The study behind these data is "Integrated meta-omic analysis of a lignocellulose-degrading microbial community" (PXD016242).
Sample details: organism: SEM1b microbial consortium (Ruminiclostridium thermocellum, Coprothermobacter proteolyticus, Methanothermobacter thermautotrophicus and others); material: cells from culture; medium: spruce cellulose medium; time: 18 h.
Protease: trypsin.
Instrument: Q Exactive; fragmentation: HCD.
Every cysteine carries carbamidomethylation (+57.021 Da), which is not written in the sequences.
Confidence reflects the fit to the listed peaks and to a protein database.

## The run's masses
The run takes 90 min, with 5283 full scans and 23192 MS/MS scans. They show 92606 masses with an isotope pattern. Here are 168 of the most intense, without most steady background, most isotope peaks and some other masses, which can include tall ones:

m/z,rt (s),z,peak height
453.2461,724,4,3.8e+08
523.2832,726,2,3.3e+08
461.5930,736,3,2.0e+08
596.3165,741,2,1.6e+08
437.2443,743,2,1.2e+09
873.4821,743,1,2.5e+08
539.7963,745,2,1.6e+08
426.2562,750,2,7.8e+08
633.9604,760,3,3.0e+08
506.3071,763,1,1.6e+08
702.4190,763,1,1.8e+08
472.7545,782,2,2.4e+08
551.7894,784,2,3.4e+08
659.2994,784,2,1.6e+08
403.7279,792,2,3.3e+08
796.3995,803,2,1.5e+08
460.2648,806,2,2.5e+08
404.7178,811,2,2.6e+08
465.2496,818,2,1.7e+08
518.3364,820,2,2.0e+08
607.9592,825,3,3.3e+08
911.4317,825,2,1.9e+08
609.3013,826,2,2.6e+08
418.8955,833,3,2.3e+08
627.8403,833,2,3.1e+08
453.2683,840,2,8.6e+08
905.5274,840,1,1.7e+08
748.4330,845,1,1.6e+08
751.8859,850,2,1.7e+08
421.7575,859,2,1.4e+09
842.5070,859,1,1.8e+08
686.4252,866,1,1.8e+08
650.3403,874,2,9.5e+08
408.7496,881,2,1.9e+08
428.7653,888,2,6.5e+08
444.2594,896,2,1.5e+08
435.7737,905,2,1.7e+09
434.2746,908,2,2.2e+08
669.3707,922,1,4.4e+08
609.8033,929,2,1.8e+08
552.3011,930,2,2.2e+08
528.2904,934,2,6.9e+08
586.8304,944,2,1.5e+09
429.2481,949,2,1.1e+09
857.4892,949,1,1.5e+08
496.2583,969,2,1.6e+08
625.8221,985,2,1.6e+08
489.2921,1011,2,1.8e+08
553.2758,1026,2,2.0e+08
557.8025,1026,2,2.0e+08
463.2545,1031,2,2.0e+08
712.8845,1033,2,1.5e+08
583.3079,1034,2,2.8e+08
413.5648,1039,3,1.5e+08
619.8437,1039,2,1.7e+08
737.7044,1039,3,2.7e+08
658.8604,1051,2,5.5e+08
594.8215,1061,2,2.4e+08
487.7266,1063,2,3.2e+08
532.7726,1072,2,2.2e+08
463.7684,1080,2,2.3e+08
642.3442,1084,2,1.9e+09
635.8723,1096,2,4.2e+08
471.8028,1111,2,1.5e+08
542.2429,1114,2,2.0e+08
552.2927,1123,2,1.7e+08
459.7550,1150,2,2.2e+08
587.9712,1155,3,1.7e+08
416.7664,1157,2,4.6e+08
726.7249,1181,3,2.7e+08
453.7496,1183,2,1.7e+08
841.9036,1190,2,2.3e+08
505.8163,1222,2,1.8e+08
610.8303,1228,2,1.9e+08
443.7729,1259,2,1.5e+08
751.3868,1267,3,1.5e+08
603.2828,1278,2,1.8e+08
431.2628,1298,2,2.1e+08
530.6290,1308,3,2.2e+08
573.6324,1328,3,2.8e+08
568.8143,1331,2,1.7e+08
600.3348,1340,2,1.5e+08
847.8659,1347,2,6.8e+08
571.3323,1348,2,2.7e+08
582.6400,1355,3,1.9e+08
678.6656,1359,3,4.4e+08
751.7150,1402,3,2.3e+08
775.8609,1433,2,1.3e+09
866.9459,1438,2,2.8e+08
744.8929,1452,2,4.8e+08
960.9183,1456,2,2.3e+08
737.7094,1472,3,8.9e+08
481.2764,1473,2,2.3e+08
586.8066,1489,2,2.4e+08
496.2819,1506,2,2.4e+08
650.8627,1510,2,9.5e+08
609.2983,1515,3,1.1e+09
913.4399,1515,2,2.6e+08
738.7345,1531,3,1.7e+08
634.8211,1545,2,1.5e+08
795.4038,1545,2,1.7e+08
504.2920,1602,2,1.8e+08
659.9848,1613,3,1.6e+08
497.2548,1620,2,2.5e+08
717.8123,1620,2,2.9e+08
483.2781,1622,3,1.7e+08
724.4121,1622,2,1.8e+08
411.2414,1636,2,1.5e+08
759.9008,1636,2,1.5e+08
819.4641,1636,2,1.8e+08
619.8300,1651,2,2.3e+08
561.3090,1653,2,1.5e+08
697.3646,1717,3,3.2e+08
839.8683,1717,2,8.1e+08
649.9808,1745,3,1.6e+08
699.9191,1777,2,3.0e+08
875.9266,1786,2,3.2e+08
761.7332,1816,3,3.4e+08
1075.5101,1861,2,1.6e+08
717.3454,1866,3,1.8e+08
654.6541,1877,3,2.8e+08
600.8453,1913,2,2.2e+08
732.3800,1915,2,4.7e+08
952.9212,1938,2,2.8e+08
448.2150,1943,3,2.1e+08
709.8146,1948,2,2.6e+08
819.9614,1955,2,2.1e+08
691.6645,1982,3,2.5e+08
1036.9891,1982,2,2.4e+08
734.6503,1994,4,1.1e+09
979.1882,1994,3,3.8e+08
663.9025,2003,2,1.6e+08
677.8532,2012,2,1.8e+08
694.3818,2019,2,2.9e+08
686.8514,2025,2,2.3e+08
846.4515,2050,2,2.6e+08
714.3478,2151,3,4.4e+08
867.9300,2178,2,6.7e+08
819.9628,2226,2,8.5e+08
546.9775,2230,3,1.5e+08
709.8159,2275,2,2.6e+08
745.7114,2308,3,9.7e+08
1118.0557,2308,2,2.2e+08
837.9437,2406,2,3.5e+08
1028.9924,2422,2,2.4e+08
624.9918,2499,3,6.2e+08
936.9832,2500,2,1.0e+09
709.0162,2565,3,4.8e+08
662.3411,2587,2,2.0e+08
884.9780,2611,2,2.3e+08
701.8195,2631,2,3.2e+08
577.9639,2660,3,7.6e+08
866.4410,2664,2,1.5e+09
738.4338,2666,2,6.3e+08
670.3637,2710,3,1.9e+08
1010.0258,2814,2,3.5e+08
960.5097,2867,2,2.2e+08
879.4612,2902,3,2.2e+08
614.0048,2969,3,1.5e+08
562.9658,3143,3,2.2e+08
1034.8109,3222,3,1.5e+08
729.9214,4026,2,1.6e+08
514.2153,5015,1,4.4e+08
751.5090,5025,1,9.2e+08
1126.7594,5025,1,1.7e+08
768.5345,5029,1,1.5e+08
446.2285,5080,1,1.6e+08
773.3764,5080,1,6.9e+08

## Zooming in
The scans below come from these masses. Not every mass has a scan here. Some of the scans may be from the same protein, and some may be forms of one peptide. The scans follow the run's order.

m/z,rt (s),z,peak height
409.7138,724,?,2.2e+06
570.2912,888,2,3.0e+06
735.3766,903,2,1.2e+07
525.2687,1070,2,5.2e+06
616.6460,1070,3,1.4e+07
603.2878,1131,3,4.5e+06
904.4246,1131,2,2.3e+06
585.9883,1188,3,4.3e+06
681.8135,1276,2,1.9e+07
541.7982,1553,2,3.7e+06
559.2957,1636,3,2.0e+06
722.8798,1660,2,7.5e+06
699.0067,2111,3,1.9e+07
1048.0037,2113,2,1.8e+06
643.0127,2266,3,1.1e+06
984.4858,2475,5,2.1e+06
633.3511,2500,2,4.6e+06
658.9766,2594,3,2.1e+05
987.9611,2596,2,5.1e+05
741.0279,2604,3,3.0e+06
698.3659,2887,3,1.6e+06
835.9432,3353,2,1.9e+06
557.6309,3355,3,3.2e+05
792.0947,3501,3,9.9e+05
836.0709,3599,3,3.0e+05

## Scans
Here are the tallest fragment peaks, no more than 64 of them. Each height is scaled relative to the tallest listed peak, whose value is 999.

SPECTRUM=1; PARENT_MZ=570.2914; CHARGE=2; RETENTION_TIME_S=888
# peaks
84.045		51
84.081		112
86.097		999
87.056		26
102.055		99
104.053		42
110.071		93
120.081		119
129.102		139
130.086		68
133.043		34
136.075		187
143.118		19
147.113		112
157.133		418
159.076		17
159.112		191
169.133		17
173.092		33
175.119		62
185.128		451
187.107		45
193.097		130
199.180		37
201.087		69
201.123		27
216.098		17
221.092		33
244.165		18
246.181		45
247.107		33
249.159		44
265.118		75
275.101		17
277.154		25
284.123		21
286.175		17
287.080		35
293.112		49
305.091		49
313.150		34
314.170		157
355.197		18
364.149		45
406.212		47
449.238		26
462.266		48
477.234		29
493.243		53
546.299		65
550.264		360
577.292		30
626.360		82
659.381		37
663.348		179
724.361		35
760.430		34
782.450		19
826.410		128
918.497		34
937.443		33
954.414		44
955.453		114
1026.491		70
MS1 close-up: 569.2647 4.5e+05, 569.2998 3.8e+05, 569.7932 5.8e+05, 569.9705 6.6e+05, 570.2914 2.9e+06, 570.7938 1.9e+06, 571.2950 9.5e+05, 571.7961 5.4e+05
Top hit: LAEYIGSCVK
Reliability: firm
Source protein: Glycine reductase (SAMN05660923_01177, A0A1H2W627, Tepidimicrobium xylanilyticum)
Peak annotations: 86.097 -> immonium L/I, 185.128 -> b2, 157.133 -> a2, 550.264 -> y5, 136.075 -> immonium Y, 663.348 -> y6, 314.170 -> b3, 129.102 -> y1-H2O, 826.410 -> y7, 955.453 -> y8, 147.113 -> y1, 84.081 -> immonium K-NH3, 102.055 -> immonium E, 265.118 -> internal-EY-CO, 1026.491 -> y9, 201.087 -> internal-AE, 130.086 -> y1-NH3, 493.243 -> y4, 84.045 -> immonium E-H2O, 293.112 -> internal-EY, 305.091 -> internal-GSC, 406.212 -> y3, 246.181 -> y2, 364.149 -> internal-AEY, 249.159 -> internal-YI-CO, 287.080 -> internal-GSC-H2O, 133.043 -> immonium C(cam), 173.092 -> internal-AE-CO, 937.443 -> y8-H2O, 477.234 -> b4, 449.238 -> a4, 277.154 -> internal-YI, 286.175 -> a3, 275.101 -> internal-EY-H2O

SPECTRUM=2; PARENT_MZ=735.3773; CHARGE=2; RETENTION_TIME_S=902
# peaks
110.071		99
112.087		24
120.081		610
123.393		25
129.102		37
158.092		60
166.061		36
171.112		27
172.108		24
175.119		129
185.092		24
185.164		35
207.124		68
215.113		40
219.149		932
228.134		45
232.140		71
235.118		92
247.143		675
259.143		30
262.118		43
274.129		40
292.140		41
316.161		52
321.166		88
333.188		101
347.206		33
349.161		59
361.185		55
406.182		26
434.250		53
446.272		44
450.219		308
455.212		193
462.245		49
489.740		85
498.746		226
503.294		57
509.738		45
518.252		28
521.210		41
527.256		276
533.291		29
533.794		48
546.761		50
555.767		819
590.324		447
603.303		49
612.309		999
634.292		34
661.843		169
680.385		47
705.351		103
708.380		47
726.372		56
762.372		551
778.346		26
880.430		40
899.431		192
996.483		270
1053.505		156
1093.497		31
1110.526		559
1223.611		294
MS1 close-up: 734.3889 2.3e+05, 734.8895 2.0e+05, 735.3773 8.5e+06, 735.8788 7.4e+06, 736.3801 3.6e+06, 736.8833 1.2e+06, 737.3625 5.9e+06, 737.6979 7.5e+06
Top hit: unknown

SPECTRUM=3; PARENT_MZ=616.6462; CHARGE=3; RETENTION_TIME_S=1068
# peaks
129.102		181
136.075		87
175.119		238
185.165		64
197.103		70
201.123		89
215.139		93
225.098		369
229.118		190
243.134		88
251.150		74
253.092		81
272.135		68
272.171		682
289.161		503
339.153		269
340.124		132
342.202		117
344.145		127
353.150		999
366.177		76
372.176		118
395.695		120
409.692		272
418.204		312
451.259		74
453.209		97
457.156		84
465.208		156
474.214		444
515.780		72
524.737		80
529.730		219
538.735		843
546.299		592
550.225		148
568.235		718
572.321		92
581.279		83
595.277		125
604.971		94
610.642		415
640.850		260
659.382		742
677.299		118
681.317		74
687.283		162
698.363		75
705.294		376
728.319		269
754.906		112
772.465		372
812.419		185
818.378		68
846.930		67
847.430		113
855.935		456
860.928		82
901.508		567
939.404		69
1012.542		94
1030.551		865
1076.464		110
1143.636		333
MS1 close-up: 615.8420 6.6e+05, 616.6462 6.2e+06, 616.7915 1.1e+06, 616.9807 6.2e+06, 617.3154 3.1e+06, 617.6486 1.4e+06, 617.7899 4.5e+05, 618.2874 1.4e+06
Top hit: (+42.01)-MNWGKRM(+15.99)NIEEIIR
Reliability: tentative
Runners-up: (+42.01)-M(+15.99)NWGKRMNIEEIIR (speculative)
Source protein: Uncharacterized protein (SAMN05660923_03046, A0A1H3F2I3, Tepidimicrobium xylanilyticum), if the peptide is right
Peak annotations (first sequence): 538.735 -> b8^2, 659.382 -> y5, 610.642 -> precursor-H2O^3, 772.465 -> y6, 175.119 -> y1, 529.730 -> b8-H2O^2, 595.277 -> b9^2, 372.176 -> internal-IEE, 1076.464 -> b8, 457.156 -> b3-NH3

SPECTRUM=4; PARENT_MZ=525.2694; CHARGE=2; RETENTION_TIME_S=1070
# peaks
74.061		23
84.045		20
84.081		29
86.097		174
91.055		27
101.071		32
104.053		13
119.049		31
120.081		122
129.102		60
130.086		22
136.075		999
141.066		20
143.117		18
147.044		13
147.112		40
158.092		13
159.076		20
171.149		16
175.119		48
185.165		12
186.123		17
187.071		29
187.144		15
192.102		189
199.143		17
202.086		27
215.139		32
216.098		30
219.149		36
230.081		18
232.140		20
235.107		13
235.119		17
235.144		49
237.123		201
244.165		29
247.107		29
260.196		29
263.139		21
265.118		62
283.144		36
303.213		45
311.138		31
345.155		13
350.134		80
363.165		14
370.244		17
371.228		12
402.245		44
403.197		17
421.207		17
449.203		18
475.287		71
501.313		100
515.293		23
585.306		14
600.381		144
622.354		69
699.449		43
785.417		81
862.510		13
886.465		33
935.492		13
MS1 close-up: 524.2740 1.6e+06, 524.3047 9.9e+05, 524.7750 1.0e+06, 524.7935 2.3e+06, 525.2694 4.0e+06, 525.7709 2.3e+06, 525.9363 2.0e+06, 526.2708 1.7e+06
Top hit: YTYFSQLK
Reliability: firm
Source protein: Glycine reductase (SAMN05660923_01177, A0A1H2W627, Tepidimicrobium xylanilyticum)
Peak annotations: 136.075 -> immonium Y, 237.123 -> a2, 86.097 -> immonium L/I, 120.081 -> immonium F, 785.417 -> y6, 475.287 -> y4, 622.354 -> y5, 265.118 -> b2, 129.102 -> y1-H2O, 147.112 -> y1, 283.144 -> internal-YF-CO, 886.465 -> y7, 101.071 -> immonium Q, 311.138 -> internal-YF, 216.098 -> internal-SQ, 247.107 -> b2-H2O, 84.081 -> immonium K-NH3, 260.196 -> y2, 74.061 -> immonium T, 130.086 -> y1-NH3, 84.045 -> immonium Q-NH3, 370.244 -> y3-H2O, 363.165 -> internal-FSQ, 345.155 -> internal-FSQ-H2O, 235.107 -> internal-FS, 371.228 -> y3-NH3

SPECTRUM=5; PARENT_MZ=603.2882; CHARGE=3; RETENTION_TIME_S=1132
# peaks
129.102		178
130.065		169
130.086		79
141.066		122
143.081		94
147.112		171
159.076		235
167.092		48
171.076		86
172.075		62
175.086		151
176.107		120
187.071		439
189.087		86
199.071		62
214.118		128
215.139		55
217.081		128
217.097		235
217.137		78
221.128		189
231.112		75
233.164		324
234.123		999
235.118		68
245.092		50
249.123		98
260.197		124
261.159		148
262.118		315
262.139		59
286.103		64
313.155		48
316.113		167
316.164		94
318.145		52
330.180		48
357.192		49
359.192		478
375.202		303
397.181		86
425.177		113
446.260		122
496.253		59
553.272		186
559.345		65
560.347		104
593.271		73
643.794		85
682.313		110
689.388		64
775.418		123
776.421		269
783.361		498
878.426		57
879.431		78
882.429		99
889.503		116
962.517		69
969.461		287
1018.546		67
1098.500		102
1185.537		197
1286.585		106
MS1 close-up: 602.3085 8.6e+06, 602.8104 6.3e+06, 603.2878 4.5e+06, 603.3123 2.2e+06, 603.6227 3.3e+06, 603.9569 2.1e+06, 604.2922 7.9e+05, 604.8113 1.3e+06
Top hit: NFLFTSESVTEGHPDK
Reliability: firm
Source protein: S-adenosylmethionine synthase (metK, F4LWW7, Tepidanaerobacter acetatoxydans)
Peak annotations: 234.123 -> a2, 783.361 -> y7, 359.192 -> y3, 233.164 -> internal-FL-CO, 262.118 -> b2, 375.202 -> b3, 969.461 -> y9, 1185.537 -> y11, 221.128 -> internal-FT-CO, 553.272 -> y5, 129.102 -> y1-H2O, 147.112 -> y1, 261.159 -> internal-FL, 217.081 -> internal-SE, 425.177 -> internal-TEGH, 682.313 -> y6, 1286.585 -> y12, 1098.500 -> y10, 882.429 -> y8, 249.123 -> internal-FT, 171.076 -> internal-TS-H2O, 189.087 -> internal-TS, 643.794 -> y12^2, 130.086 -> y1-NH3, 231.112 -> internal-FT-H2O, 593.271 -> y11^2, 235.118 -> internal-HP, 199.071 -> internal-SE-H2O, 262.139 -> y2, 496.253 -> y4, 245.092 -> b2-NH3, 357.192 -> b3-H2O
Likely interfering peptide: GEELSEIGELK (2+), giving 187.071 -> b2, 260.197 -> y2, 316.113 -> b3, 446.260 -> y4, 559.345 -> y5, 775.418 -> y7

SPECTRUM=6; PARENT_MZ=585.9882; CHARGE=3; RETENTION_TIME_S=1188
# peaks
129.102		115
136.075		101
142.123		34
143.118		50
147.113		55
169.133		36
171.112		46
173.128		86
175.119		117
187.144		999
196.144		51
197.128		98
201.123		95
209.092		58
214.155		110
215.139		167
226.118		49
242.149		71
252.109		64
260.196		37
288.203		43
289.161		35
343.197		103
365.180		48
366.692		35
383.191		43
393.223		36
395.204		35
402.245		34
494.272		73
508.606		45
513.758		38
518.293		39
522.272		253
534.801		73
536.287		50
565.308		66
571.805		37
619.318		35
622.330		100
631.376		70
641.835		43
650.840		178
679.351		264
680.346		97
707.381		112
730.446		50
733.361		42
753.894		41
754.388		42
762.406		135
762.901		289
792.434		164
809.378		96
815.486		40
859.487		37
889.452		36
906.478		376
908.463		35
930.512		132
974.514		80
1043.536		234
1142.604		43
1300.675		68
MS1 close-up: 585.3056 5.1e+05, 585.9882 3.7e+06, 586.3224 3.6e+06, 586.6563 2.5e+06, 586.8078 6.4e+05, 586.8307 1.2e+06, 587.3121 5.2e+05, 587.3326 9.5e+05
Top hit: TLQIGTVHNLGQTFAR
Reliability: firm
Source protein: Proline--tRNA ligase (proS, O26708, Methanothermobacter thermautotrophicus)
Peak annotations: 187.144 -> a2, 906.478 -> y8, 762.901 -> y14-NH3^2, 679.351 -> y6, 522.272 -> y9^2, 1043.536 -> y9, 650.840 -> y12^2, 215.139 -> b2, 792.434 -> y7, 762.406 -> y14-H2O^2, 175.119 -> y1, 707.381 -> y13^2, 214.155 -> internal-LQ-CO, 343.197 -> b3, 622.330 -> y5, 197.128 -> b2-H2O, 201.123 -> internal-TV, 173.128 -> internal-TV-CO, 494.272 -> y4, 242.149 -> internal-LQ, 1300.675 -> y12, 252.109 -> internal-HN, 143.118 -> internal-IG-CO, 171.112 -> internal-IG, 641.835 -> y12-H2O^2, 1142.604 -> y10, 513.758 -> y9-NH3^2, 571.805 -> y10^2, 393.223 -> y3, 889.452 -> y8-NH3, 395.204 -> internal-GTVH
Likely interfering peptide: TPDEVLTEIR (2+), giving 288.203 -> y2, 518.293 -> y4, 631.376 -> y5, 730.446 -> y6, 859.487 -> y7, 974.514 -> y8

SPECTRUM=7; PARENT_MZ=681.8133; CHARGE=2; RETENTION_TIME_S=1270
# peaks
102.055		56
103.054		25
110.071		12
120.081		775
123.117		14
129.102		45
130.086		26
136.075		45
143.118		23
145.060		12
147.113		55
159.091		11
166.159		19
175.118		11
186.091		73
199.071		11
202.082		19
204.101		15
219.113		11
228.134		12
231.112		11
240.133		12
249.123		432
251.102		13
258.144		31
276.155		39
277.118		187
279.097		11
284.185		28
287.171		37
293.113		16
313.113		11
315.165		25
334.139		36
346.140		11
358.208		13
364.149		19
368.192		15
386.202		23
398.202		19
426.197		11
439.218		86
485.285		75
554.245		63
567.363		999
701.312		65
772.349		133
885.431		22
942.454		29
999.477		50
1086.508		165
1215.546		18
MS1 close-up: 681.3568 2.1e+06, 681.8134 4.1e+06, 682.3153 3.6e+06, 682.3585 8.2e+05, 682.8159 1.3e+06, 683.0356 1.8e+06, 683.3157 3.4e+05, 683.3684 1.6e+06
Top hit: FESGGIAFDYEK
Reliability: firm
Source protein: Cysteine synthase (SAMN05660923_00497, A0A1H2SPX0, Tepidimicrobium xylanilyticum)
Peak annotations: 120.081 -> immonium F, 249.123 -> a2, 277.118 -> b2, 1086.508 -> y10, 772.349 -> y6, 439.218 -> y3, 701.312 -> y5, 554.245 -> y4, 102.055 -> immonium E, 147.113 -> y1, 999.477 -> y9, 136.075 -> immonium Y, 129.102 -> y1-H2O, 276.155 -> y2, 334.139 -> internal-AFD, 258.144 -> y2-H2O, 942.454 -> y8, 130.086 -> y1-NH3, 315.165 -> internal-SGGI, 885.431 -> y7, 202.082 -> internal-SGG, 364.149 -> b3, 1215.546 -> y11, 293.113 -> internal-YE, 251.102 -> internal-DY-CO, 145.060 -> internal-SG, 228.134 -> internal-GGI, 219.113 -> internal-AF, 346.140 -> b3-H2O, 279.097 -> internal-DY

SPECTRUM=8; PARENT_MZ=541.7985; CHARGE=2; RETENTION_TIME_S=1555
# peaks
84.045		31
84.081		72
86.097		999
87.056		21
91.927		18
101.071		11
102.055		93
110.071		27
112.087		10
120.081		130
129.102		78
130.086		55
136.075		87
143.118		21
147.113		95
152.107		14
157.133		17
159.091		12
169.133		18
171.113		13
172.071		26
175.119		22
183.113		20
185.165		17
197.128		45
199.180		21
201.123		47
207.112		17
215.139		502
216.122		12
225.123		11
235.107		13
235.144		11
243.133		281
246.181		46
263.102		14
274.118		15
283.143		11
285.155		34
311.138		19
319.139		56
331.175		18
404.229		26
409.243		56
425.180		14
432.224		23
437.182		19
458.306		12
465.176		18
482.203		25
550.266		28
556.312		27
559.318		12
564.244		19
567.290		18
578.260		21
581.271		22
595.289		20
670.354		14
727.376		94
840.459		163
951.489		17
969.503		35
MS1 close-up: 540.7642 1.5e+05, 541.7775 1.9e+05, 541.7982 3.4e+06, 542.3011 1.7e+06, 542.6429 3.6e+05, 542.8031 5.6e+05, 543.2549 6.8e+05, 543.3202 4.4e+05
Top hit: LELGNFYVK
Reliability: firm
Source protein: Glycine reductase (SAMN05660923_01177, A0A1H2W627, Tepidimicrobium xylanilyticum)
Peak annotations: 86.097 -> immonium L/I, 215.139 -> a2, 243.133 -> b2, 840.459 -> y7, 120.081 -> immonium F, 147.113 -> y1, 727.376 -> y6, 102.055 -> immonium E, 136.075 -> immonium Y, 129.102 -> y1-H2O, 84.081 -> immonium K-NH3, 409.243 -> y3, 319.139 -> internal-GNF, 130.086 -> y1-NH3, 246.181 -> y2, 969.503 -> y8, 285.155 -> internal-LGN, 84.045 -> immonium E-H2O, 556.312 -> y4, 172.071 -> internal-GN, 482.203 -> internal-GNFY, 432.224 -> internal-LGNF, 87.056 -> immonium N, 143.118 -> internal-LG-CO, 311.138 -> internal-FY, 951.489 -> y8-H2O, 670.354 -> y5, 425.180 -> internal-NFY, 171.113 -> internal-LG, 225.123 -> b2-H2O, 283.143 -> internal-FY-CO

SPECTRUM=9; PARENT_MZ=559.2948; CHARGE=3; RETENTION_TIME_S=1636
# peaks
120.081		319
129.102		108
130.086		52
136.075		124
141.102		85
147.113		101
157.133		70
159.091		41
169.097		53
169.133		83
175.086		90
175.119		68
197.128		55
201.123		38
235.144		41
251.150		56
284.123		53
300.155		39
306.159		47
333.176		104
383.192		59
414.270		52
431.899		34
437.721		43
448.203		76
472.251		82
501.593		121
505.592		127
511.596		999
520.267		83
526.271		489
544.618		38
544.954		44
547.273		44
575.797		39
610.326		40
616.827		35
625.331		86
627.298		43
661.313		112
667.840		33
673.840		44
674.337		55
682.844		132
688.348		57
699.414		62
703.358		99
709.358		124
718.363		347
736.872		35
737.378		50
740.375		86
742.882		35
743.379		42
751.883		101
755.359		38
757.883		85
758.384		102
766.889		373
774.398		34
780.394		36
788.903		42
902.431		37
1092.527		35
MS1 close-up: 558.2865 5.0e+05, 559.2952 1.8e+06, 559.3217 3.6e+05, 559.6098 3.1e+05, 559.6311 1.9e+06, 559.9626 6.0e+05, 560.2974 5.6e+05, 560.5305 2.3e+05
Top hit: no reliable match
A peptide near this m/z would explain some peaks: FWLHNGFINVDGEK (3+), giving 147.113 -> y1, 333.176 -> y3, 448.203 -> y4, 547.273 -> y5, 661.313 -> y6, 755.359 -> b6, 774.398 -> y7, 902.431 -> b7, 1092.527 -> y10

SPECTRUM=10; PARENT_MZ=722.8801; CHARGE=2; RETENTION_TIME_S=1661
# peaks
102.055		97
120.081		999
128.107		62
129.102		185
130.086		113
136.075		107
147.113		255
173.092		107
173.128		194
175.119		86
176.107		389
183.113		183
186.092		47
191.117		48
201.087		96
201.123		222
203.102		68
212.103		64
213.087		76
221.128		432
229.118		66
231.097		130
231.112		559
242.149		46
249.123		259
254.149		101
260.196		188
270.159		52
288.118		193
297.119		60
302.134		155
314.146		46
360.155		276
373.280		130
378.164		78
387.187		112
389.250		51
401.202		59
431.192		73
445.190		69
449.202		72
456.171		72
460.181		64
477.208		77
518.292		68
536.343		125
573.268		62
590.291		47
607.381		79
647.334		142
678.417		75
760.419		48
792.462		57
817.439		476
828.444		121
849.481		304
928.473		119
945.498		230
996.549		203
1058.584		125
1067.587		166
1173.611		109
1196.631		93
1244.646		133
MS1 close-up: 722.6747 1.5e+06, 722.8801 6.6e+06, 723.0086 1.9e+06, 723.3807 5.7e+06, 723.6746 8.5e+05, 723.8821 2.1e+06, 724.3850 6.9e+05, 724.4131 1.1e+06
Top hit: VTADLQGIEETLR
Reliability: good
Source protein: Proline--tRNA ligase (proS, O26708, Methanothermobacter thermautotrophicus)
Peak annotations: 817.439 -> y7, 945.498 -> y8, 201.123 -> b2, 173.128 -> a2, 288.118 -> internal-TAD, 183.113 -> b2-H2O, 647.334 -> y5, 1244.646 -> y11, 1058.584 -> y9, 928.473 -> y8-NH3, 387.187 -> b4, 1173.611 -> y10, 254.149 -> b3-H2O, 102.055 -> immonium E, 175.119 -> y1, 518.292 -> y4, 401.202 -> internal-TADL, 389.250 -> y3, 760.419 -> y6

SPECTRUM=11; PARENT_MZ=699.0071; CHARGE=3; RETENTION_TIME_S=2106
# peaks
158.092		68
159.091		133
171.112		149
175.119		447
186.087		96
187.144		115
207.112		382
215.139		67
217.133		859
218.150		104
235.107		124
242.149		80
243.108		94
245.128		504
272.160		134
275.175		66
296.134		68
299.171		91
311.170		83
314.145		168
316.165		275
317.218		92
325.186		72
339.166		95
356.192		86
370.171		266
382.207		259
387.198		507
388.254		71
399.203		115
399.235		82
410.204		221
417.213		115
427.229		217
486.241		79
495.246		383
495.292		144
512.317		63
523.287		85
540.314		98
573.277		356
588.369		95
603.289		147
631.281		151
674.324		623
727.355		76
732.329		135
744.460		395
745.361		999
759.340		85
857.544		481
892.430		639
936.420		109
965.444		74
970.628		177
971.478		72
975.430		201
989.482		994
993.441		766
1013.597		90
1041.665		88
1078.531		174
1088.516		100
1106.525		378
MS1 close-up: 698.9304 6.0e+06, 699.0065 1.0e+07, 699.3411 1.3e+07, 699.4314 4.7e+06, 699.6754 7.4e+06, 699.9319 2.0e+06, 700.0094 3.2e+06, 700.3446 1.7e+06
Top hit: SFTTGHTGFGIPFATWPDR
Reliability: firm
Source protein: Cysteine synthase (SAMN05660923_00497, A0A1H2SPX0, Tepidimicrobium xylanilyticum)
Peak annotations: 745.361 -> y6, 989.482 -> y8, 217.133 -> internal-PF-CO, 993.441 -> b10, 892.430 -> y7, 674.324 -> y5, 387.198 -> y3, 245.128 -> internal-PF, 175.119 -> y1, 495.246 -> y8^2, 207.112 -> a2, 1106.525 -> b11, 573.277 -> y4, 316.165 -> internal-PFA, 370.171 -> y3-NH3, 975.430 -> b10-H2O, 1078.531 -> a11, 631.281 -> b6, 171.112 -> internal-GI, 603.289 -> a6, 732.329 -> b7, 159.091 -> immonium W, 235.107 -> b2, 417.213 -> internal-PFAT, 936.420 -> b9, 1088.516 -> b11-H2O, 486.241 -> y8-H2O^2, 727.355 -> y6-H2O, 965.444 -> a10, 971.478 -> y8-H2O, 158.092 -> y1-NH3, 296.134 -> internal-TGH

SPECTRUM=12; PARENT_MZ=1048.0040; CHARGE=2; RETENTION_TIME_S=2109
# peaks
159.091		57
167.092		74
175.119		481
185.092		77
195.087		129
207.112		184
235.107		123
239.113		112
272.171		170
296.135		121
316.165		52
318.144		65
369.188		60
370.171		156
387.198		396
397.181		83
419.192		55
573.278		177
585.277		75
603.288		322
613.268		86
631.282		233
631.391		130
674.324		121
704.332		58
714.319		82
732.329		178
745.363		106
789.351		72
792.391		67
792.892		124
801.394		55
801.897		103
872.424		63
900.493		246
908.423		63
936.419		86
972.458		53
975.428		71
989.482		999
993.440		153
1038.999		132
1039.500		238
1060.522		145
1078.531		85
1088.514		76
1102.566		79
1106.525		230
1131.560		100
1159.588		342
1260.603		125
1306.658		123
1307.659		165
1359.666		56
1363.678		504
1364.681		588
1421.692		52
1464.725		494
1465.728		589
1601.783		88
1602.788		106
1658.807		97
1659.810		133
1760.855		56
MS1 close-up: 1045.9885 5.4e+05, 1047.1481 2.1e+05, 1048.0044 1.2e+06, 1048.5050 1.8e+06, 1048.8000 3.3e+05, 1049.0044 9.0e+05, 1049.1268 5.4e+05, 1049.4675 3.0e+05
The same neutral mass as scan 11, at another charge and at about the same time. Recurring here: scan 11's b10, b11, y1, y3, y4, y5, y6 and y8.
Top hit: SFTTGHTGFGIPFATWPDR
Reliability: firm
Source protein: Cysteine synthase (SAMN05660923_00497, A0A1H2SPX0, Tepidimicrobium xylanilyticum)
Peak annotations: 989.482 -> y8, 1465.728 -> y13 isotope, 1364.681 -> y12 isotope, 1363.678 -> y12, 1464.725 -> y13, 175.119 -> y1, 387.198 -> y3, 1159.588 -> y10, 603.288 -> a6, 1039.500 -> precursor-NH3^2, 631.282 -> b6, 1106.525 -> b11, 207.112 -> a2, 732.329 -> b7, 573.278 -> y4, 1307.659 -> y11 isotope, 370.171 -> y3-NH3, 993.440 -> b10, 1659.810 -> y15 isotope, 1038.999 -> precursor-H2O^2, 195.087 -> internal-GH, 792.892 -> y14-H2O^2 isotope, 1306.658 -> y11, 235.107 -> b2, 296.135 -> internal-TGH, 674.324 -> y5, 239.113 -> internal-HT, 745.363 -> y6, 1602.788 -> y14 isotope, 801.897 -> y14^2 isotope, 1658.807 -> y15, 1601.783 -> y14, 936.419 -> b9, 613.268 -> b6-H2O, 1078.531 -> a11, 397.181 -> internal-TTGH, 714.319 -> b7-H2O, 1102.566 -> y9, 1088.514 -> b11-H2O, 167.092 -> internal-GH-CO, 789.351 -> b8, 975.428 -> b10-H2O, 792.391 -> y14-H2O^2, 318.144 -> b3-H2O, 908.423 -> a9, 369.188 -> y3-H2O, 704.332 -> a7, 159.091 -> immonium W, 801.394 -> y14^2, 419.192 -> b4-H2O, 972.458 -> y8-NH3, 1421.692 -> b14, 316.165 -> internal-PFA

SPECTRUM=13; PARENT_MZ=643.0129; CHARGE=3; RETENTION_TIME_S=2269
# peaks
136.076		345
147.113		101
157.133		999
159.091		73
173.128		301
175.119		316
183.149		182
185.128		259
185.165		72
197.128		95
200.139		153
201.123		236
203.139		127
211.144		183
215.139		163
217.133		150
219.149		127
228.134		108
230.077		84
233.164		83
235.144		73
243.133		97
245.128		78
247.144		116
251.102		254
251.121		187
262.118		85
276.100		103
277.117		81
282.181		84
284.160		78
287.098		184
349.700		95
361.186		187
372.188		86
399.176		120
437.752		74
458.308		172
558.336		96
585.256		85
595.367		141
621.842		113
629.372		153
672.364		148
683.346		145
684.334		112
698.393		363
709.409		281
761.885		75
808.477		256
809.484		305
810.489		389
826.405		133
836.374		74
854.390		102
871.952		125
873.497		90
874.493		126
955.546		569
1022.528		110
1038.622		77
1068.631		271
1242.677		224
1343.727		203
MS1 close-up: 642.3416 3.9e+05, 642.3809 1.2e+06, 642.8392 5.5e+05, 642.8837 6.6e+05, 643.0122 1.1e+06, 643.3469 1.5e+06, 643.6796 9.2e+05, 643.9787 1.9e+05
Top hit: none found

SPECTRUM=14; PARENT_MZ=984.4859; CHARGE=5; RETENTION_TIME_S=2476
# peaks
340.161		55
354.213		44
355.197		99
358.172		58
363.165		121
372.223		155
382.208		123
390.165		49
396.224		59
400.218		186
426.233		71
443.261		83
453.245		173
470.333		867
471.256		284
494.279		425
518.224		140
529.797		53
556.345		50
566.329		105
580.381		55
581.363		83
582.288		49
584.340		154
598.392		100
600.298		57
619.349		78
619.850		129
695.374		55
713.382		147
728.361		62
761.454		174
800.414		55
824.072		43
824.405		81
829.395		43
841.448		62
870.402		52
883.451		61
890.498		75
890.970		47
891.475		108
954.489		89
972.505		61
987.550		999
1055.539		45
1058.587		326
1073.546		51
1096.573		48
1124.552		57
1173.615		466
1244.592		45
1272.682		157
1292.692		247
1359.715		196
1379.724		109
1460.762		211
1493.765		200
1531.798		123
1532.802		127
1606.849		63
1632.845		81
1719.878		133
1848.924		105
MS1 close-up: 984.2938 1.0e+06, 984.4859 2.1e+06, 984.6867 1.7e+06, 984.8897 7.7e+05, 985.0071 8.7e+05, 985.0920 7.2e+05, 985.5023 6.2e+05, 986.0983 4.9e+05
Top hit: not identified
A peptide near this m/z would explain some peaks: NTFINSPVLLDATYCLK (2+), giving 363.165 -> b3, 870.402 -> y7, 1096.573 -> y9, 1292.692 -> y11, 1379.724 -> y12, 1493.765 -> y13, 1606.849 -> y14

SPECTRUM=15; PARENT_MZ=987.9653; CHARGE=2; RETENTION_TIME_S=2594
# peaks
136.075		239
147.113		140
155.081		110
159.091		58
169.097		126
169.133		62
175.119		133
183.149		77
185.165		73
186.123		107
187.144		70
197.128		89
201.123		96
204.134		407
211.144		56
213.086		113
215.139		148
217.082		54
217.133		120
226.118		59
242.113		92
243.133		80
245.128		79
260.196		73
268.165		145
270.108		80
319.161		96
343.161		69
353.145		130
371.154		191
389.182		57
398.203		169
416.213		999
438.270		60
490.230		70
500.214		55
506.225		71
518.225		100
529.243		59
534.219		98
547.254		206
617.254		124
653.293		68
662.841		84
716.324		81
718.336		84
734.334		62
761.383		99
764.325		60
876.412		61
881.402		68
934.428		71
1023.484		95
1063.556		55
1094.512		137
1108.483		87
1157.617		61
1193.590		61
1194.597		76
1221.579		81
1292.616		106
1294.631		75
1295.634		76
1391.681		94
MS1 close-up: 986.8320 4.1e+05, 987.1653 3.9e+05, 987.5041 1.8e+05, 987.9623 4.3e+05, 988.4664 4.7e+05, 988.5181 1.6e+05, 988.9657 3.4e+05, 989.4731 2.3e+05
Top hit: FPGSEYTVAFDTLMPDGK
Reliability: firm
Source protein: Proline--tRNA ligase (proS, O26708, Methanothermobacter thermautotrophicus)
Peak annotations: 416.213 -> y4, 204.134 -> y2, 136.075 -> immonium Y, 547.254 -> y5, 371.154 -> internal-PGSE, 398.203 -> y4-H2O, 215.139 -> internal-TL, 147.113 -> y1, 1094.512 -> y10, 217.133 -> a2, 213.086 -> internal-PD, 155.081 -> internal-PG, 186.123 -> y2-H2O, 518.225 -> b5, 761.383 -> y7, 534.219 -> internal-PGSEY, 201.123 -> internal-TV, 319.161 -> y3, 1023.484 -> y9, 242.113 -> internal-PGS, 197.128 -> internal-TL-H2O, 270.108 -> internal-PDG, 245.128 -> b2, 1194.597 -> y11 isotope, 1295.634 -> y12 isotope, 1294.631 -> y12, 934.428 -> b9-H2O, 187.144 -> internal-TL-CO, 490.230 -> a5, 881.402 -> b8, 876.412 -> y8, 1193.590 -> y11, 764.325 -> b7-H2O, 529.243 -> y5-H2O, 389.182 -> b4, 500.214 -> b5-H2O, 217.082 -> internal-SE

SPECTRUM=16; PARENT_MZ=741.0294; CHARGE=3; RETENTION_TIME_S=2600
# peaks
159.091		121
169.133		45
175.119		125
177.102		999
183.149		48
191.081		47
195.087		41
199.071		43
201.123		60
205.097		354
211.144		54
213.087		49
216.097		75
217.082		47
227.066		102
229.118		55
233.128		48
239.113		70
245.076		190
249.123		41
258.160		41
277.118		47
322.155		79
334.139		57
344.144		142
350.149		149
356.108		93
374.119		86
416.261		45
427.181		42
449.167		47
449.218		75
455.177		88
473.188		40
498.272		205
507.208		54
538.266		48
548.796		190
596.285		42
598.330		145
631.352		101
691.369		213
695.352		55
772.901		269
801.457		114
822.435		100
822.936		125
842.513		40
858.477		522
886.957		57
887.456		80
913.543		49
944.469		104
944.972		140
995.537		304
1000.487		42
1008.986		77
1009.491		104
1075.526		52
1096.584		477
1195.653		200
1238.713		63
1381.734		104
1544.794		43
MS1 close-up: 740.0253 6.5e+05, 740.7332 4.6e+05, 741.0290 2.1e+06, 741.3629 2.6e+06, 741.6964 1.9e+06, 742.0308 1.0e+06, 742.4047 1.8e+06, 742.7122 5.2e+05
Top hit: GFEDEVYWVTHGGLSQLQR
Reliability: firm
Source protein: a variant or close relative of Proline--tRNA ligase (proS, O26708, Methanothermobacter thermautotrophicus)
Peak annotations: 177.102 -> a2, 858.477 -> y8, 1096.584 -> y10, 205.097 -> b2, 995.537 -> y9, 772.901 -> y13^2, 691.369 -> y12^2, 498.272 -> y9^2, 1195.653 -> y11, 245.076 -> internal-ED, 548.796 -> y10^2, 350.149 -> internal-YW, 598.330 -> y11^2, 344.144 -> internal-DEV, 944.972 -> y16^2 isotope, 822.936 -> y14^2 isotope, 175.119 -> y1, 159.091 -> immonium W, 801.457 -> y7, 1009.491 -> y17^2 isotope, 944.469 -> y16^2, 1381.734 -> y12, 227.066 -> internal-ED-H2O, 631.352 -> y5, 822.435 -> y14^2, 356.108 -> internal-EDE-H2O, 374.119 -> internal-EDE, 887.456 -> y15^2 isotope, 322.155 -> internal-YW-CO, 1008.986 -> y17^2, 449.218 -> internal-VYW, 216.097 -> internal-SQ, 239.113 -> internal-TH, 201.123 -> internal-VT, 334.139 -> b3, 886.957 -> y15^2, 229.118 -> internal-EV, 507.208 -> internal-DEVY, 217.082 -> internal-ED-CO, 277.118 -> internal-FE, 449.167 -> b4, 416.261 -> y3, 1544.794 -> y13, 1000.487 -> y17-NH3^2, 195.087 -> internal-HG, 249.123 -> internal-FE-CO, 473.188 -> internal-EDEV

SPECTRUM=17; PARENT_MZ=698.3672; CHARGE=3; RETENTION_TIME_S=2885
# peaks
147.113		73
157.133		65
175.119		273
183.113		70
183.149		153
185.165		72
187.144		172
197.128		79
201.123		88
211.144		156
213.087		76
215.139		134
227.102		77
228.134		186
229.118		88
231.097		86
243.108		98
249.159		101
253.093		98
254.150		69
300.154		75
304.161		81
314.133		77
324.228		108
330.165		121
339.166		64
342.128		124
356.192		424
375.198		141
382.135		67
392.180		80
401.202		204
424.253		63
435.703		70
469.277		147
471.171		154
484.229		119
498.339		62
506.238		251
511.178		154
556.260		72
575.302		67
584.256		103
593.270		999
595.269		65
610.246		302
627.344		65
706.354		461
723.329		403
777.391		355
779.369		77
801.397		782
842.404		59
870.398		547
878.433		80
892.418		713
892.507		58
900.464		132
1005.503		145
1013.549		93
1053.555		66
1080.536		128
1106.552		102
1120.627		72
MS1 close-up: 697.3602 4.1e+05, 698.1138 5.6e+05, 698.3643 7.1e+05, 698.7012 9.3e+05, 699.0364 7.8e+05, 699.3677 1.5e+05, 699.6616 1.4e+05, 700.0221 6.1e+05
Top hit: DHEEVLFPLLVPEDELAK
Reliability: firm
Source protein: Proline--tRNA ligase (proS, O26708, Methanothermobacter thermautotrophicus)
Peak annotations: 801.397 -> y7, 870.398 -> b7, 723.329 -> b6, 610.246 -> b5, 401.202 -> y7^2, 511.178 -> b4, 471.171 -> internal-PEDE, 900.464 -> y8, 1080.536 -> b9, 342.128 -> internal-PED, 484.229 -> b8^2, 324.228 -> internal-PLL, 584.256 -> internal-PEDEL, 253.093 -> b2, 1013.549 -> y9, 201.123 -> y2-NH3, 147.113 -> y1, 435.703 -> b7^2, 382.135 -> b3, 575.302 -> y5, 842.404 -> a7

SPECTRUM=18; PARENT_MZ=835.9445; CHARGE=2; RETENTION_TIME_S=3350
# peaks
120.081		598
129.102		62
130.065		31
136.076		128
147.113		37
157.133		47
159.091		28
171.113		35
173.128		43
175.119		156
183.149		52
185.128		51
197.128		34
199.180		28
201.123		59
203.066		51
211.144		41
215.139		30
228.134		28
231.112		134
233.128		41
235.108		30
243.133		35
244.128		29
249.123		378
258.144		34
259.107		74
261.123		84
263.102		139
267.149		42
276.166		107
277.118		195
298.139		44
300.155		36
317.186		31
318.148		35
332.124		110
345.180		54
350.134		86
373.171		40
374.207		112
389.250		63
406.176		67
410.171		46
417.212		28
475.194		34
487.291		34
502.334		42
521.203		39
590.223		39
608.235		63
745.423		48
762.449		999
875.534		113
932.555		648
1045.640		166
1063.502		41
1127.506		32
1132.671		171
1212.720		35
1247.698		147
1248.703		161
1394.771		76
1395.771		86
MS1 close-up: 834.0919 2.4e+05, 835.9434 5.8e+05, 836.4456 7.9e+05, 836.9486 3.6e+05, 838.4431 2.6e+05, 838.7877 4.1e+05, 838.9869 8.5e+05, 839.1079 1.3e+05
Top hit: EFFN(+0.98)SLGIPYLITR
Reliability: firm
Source protein: Proline--tRNA ligase (proS, O26708, Methanothermobacter thermautotrophicus)
Peak annotations: 762.449 -> y6, 932.555 -> y8, 120.081 -> immonium F, 249.123 -> a2, 277.118 -> b2, 1132.671 -> y10, 1045.640 -> y9, 1248.703 -> y11 isotope, 175.119 -> y1, 1247.698 -> y11, 263.102 -> internal-FN(+0.98), 136.076 -> immonium Y, 875.534 -> y7, 374.207 -> internal-IPY, 332.124 -> internal-FN(+0.98)S-H2O, 276.166 -> y2, 350.134 -> internal-FN(+0.98)S, 1395.771 -> y12 isotope, 261.123 -> internal-PY, 1394.771 -> y12, 259.107 -> b2-H2O, 406.176 -> b3-H2O, 608.235 -> b5-H2O, 389.250 -> y3, 201.123 -> internal-SL, 183.149 -> internal-IP-CO, 203.066 -> internal-N(+0.98)S, 745.423 -> y6-NH3, 410.171 -> internal-FFN(+0.98), 173.128 -> internal-SL-CO, 502.334 -> y4, 211.144 -> internal-IP, 233.128 -> internal-PY-CO, 373.171 -> internal-N(+0.98)SLG, 521.203 -> b4-H2O, 171.113 -> internal-LG, 197.128 -> internal-IT-H2O, 258.144 -> internal-SLG, 487.291 -> internal-IPYL, 235.108 -> internal-FN(+0.98)-CO, 215.139 -> internal-IT

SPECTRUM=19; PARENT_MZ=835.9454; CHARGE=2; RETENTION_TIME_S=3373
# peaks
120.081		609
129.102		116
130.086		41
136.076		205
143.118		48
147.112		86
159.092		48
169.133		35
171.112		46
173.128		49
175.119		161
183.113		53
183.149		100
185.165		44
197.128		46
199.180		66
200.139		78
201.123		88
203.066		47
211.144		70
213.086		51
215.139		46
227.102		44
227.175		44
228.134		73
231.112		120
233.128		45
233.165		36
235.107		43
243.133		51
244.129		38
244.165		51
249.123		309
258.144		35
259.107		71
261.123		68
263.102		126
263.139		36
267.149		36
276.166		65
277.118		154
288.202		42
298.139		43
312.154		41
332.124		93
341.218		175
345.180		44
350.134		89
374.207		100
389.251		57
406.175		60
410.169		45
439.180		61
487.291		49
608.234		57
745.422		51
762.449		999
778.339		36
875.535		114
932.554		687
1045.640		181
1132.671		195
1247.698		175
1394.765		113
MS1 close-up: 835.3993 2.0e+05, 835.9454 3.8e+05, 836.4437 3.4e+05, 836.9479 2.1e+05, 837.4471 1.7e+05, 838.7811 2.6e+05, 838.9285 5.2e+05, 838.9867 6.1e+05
Same precursor as scan 18 and at about the same time. Shared peaks include that scan's y3, y6, y7, y8, y9, y10, y11 and y12.
Top hit: EFFN(+0.98)SLGIPYLITR
Reliability: firm
Source protein: Proline--tRNA ligase (proS, O26708, Methanothermobacter thermautotrophicus)
Peak annotations: 762.449 -> y6, 932.554 -> y8, 120.081 -> immonium F, 249.123 -> a2, 136.076 -> immonium Y, 1132.671 -> y10, 1045.640 -> y9, 1247.698 -> y11, 175.119 -> y1, 277.118 -> b2, 263.102 -> internal-FN(+0.98), 875.535 -> y7, 1394.765 -> y12, 374.207 -> internal-IPY, 183.149 -> internal-IP-CO, 332.124 -> internal-FN(+0.98)S-H2O, 350.134 -> internal-FN(+0.98)S, 201.123 -> internal-SL, 259.107 -> b2-H2O, 211.144 -> internal-IP, 261.123 -> internal-PY, 199.180 -> internal-LI-CO, 276.166 -> y2, 406.175 -> b3-H2O, 608.234 -> b5-H2O, 389.251 -> y3, 183.113 -> internal-SL-H2O, 745.422 -> y6-NH3, 173.128 -> internal-SL-CO, 487.291 -> internal-IPYL, 143.118 -> internal-LG-CO, 203.066 -> internal-N(+0.98)S, 171.112 -> internal-LG, 197.128 -> internal-IT-H2O, 215.139 -> internal-IT, 410.169 -> internal-FFN(+0.98), 233.128 -> internal-PY-CO, 227.175 -> internal-LI, 235.107 -> internal-FN(+0.98)-CO, 778.339 -> b7-H2O, 258.144 -> internal-SLG

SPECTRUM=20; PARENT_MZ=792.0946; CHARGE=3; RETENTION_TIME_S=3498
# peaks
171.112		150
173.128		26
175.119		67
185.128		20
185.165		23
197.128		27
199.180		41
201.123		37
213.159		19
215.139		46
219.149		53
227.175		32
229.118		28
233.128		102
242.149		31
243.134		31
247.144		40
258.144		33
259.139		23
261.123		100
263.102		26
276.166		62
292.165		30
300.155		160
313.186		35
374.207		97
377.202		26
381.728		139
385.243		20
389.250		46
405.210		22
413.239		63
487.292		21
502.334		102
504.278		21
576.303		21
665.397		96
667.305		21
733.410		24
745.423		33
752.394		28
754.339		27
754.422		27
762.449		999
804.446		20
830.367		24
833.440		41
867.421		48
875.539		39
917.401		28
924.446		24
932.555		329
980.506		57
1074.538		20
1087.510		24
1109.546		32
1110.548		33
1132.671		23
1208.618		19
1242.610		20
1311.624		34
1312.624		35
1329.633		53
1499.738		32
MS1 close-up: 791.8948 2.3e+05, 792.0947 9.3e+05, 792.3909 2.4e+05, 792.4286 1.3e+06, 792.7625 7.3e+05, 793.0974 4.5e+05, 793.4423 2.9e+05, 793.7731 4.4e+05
Relative to scan 19, this peptide measures about 703.39 Da heavier. Recurring here: that scan's y1, y2, y3, y6, y7, y8 and y10. Moved by the same mass: scan 19's b2 to 980.506 (b8 here).
Top hit: AVEIYKEFFN(+0.98)SLGIPYLITR
Reliability: good
Source protein: Proline--tRNA ligase (proS, O26708, Methanothermobacter thermautotrophicus)
Peak annotations: 762.449 -> y6, 932.555 -> y8, 300.155 -> b3, 171.112 -> b2, 381.728 -> y6^2, 233.128 -> internal-PY-CO, 502.334 -> y4, 261.123 -> internal-PY, 374.207 -> internal-IPY, 665.397 -> y5, 175.119 -> y1, 413.239 -> b4, 276.166 -> y2, 980.506 -> b8, 1329.633 -> b11, 215.139 -> internal-IT, 389.250 -> y3, 833.440 -> b7, 199.180 -> internal-LI-CO, 875.539 -> y7, 201.123 -> internal-SL, 1312.624 -> b11-H2O isotope, 1311.624 -> b11-H2O, 1110.548 -> b9-NH3, 745.423 -> y6-NH3, 258.144 -> internal-KE, 1499.738 -> b13, 227.175 -> internal-LI, 243.134 -> internal-EI, 292.165 -> internal-YK, 229.118 -> internal-VE, 197.128 -> internal-IT-H2O, 173.128 -> internal-SL-CO, 263.102 -> internal-FN(+0.98), 259.139 -> y2-NH3, 1132.671 -> y10, 405.210 -> internal-KEF, 487.292 -> internal-IPYL, 576.303 -> b5, 385.243 -> a4, 1242.610 -> b10

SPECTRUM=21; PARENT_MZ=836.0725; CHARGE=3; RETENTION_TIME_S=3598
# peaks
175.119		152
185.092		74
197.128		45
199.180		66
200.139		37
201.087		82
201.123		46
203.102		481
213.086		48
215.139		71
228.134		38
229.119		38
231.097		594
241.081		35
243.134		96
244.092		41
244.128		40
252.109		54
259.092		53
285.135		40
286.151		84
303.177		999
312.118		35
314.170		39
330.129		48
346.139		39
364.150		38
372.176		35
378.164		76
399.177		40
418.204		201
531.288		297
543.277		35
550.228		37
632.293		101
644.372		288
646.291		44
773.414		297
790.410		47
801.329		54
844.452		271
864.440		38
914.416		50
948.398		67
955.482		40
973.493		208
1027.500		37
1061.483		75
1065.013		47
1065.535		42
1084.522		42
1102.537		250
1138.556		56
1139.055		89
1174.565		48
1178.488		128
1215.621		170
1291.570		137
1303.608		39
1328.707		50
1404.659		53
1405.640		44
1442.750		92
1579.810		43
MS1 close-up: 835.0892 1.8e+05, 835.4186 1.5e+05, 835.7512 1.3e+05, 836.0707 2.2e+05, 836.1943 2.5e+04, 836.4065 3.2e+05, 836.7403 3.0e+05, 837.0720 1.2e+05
Top hit: TEFSEWFHNILEEAEIIDQR
Reliability: good
Source protein: Proline--tRNA ligase (proS, O26708, Methanothermobacter thermautotrophicus)
Peak annotations: 303.177 -> y2, 231.097 -> b2, 203.102 -> a2, 531.288 -> y4, 773.414 -> y6, 644.372 -> y5, 844.452 -> y7, 1102.537 -> y9, 973.493 -> y8, 418.204 -> y3, 1215.621 -> y10, 175.119 -> y1, 1291.570 -> b10, 1178.488 -> b9, 243.134 -> internal-LE, 1442.750 -> y12, 1139.055 -> y18^2 isotope, 286.151 -> y2-NH3, 201.087 -> internal-EA, 378.164 -> b3, 215.139 -> internal-LE-CO, 1138.556 -> y18^2, 252.109 -> internal-HN, 1404.659 -> b11, 259.092 -> internal-EE, 1328.707 -> y11, 330.129 -> internal-EEA, 213.086 -> b2-H2O, 790.410 -> y13^2, 1065.013 -> y17^2, 201.123 -> internal-ID-CO, 646.291 -> b10^2, 1579.810 -> y13, 1084.522 -> y9-H2O, 244.092 -> internal-DQ, 955.482 -> y8-H2O, 399.177 -> internal-FHN, 285.135 -> internal-FH, 346.139 -> internal-EFS-H2O, 314.170 -> internal-AEI, 229.119 -> internal-ID, 364.150 -> internal-EFS, 228.134 -> internal-NI, 200.139 -> internal-NI-CO, 550.228 -> internal-FSEW, 312.118 -> internal-EEA-H2O, 241.081 -> internal-EE-H2O, 372.176 -> internal-LEE

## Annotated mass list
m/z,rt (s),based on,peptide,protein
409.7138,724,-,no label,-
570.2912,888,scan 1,LAEYIGSCVK,Glycine reductase (A0A1H2W627)
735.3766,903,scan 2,no label,-
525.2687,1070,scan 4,YTYFSQLK,Glycine reductase (A0A1H2W627)
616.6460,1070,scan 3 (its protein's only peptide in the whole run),(+42.01)-MNWGKRM(+15.99)NIEEIIR (only a guess),"Uncharacterized protein (A0A1H3F2I3), if the peptide is right (rests on one peptide)"
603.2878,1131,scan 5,NFLFTSESVTEGHPDK,metK
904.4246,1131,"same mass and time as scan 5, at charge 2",NFLFTSESVTEGHPDK,metK
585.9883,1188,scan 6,TLQIGTVHNLGQTFAR,proS
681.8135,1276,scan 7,FESGGIAFDYEK,Cysteine synthase (A0A1H2SPX0)
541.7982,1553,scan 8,LELGNFYVK,Glycine reductase (A0A1H2W627)
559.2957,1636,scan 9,no label,-
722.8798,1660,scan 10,VTADLQGIEETLR,proS
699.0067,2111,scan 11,SFTTGHTGFGIPFATWPDR,Cysteine synthase (A0A1H2SPX0)
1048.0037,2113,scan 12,SFTTGHTGFGIPFATWPDR,Cysteine synthase (A0A1H2SPX0)
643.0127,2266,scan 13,no label,-
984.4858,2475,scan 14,no label,-
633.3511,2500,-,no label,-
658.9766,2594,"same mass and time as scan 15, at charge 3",FPGSEYTVAFDTLMPDGK,proS
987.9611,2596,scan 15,FPGSEYTVAFDTLMPDGK,proS
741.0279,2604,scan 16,GFEDEVYWVTHGGLSQLQR,a variant or close relative of proS
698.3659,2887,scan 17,DHEEVLFPLLVPEDELAK,proS
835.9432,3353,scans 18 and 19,EFFN(+0.98)SLGIPYLITR,proS
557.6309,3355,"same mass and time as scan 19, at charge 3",EFFN(+0.98)SLGIPYLITR,proS
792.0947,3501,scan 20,AVEIYKEFFN(+0.98)SLGIPYLITR,proS
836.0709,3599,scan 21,TEFSEWFHNILEEAEIIDQR,proS

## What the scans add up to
- Scans 1, 4 and 8: 3 peptides of Glycine reductase (SAMN05660923_01177, A0A1H2W627, Tepidimicrobium xylanilyticum). These scans cover residues 3-11, 125-132 and 163-172 of its 441 residues.
- Scans 6, 10, 15, 16, 17, 18, 19, 20 and 21: 8 peptides of Proline--tRNA ligase (proS, O26708, Methanothermobacter thermautotrophicus) or of its close relatives.
- Scans 7, 11 and 12: 2 peptides of Cysteine synthase (SAMN05660923_00497, A0A1H2SPX0, Tepidimicrobium xylanilyticum). These scans cover residues 29-40 and 282-300 of its 472 residues.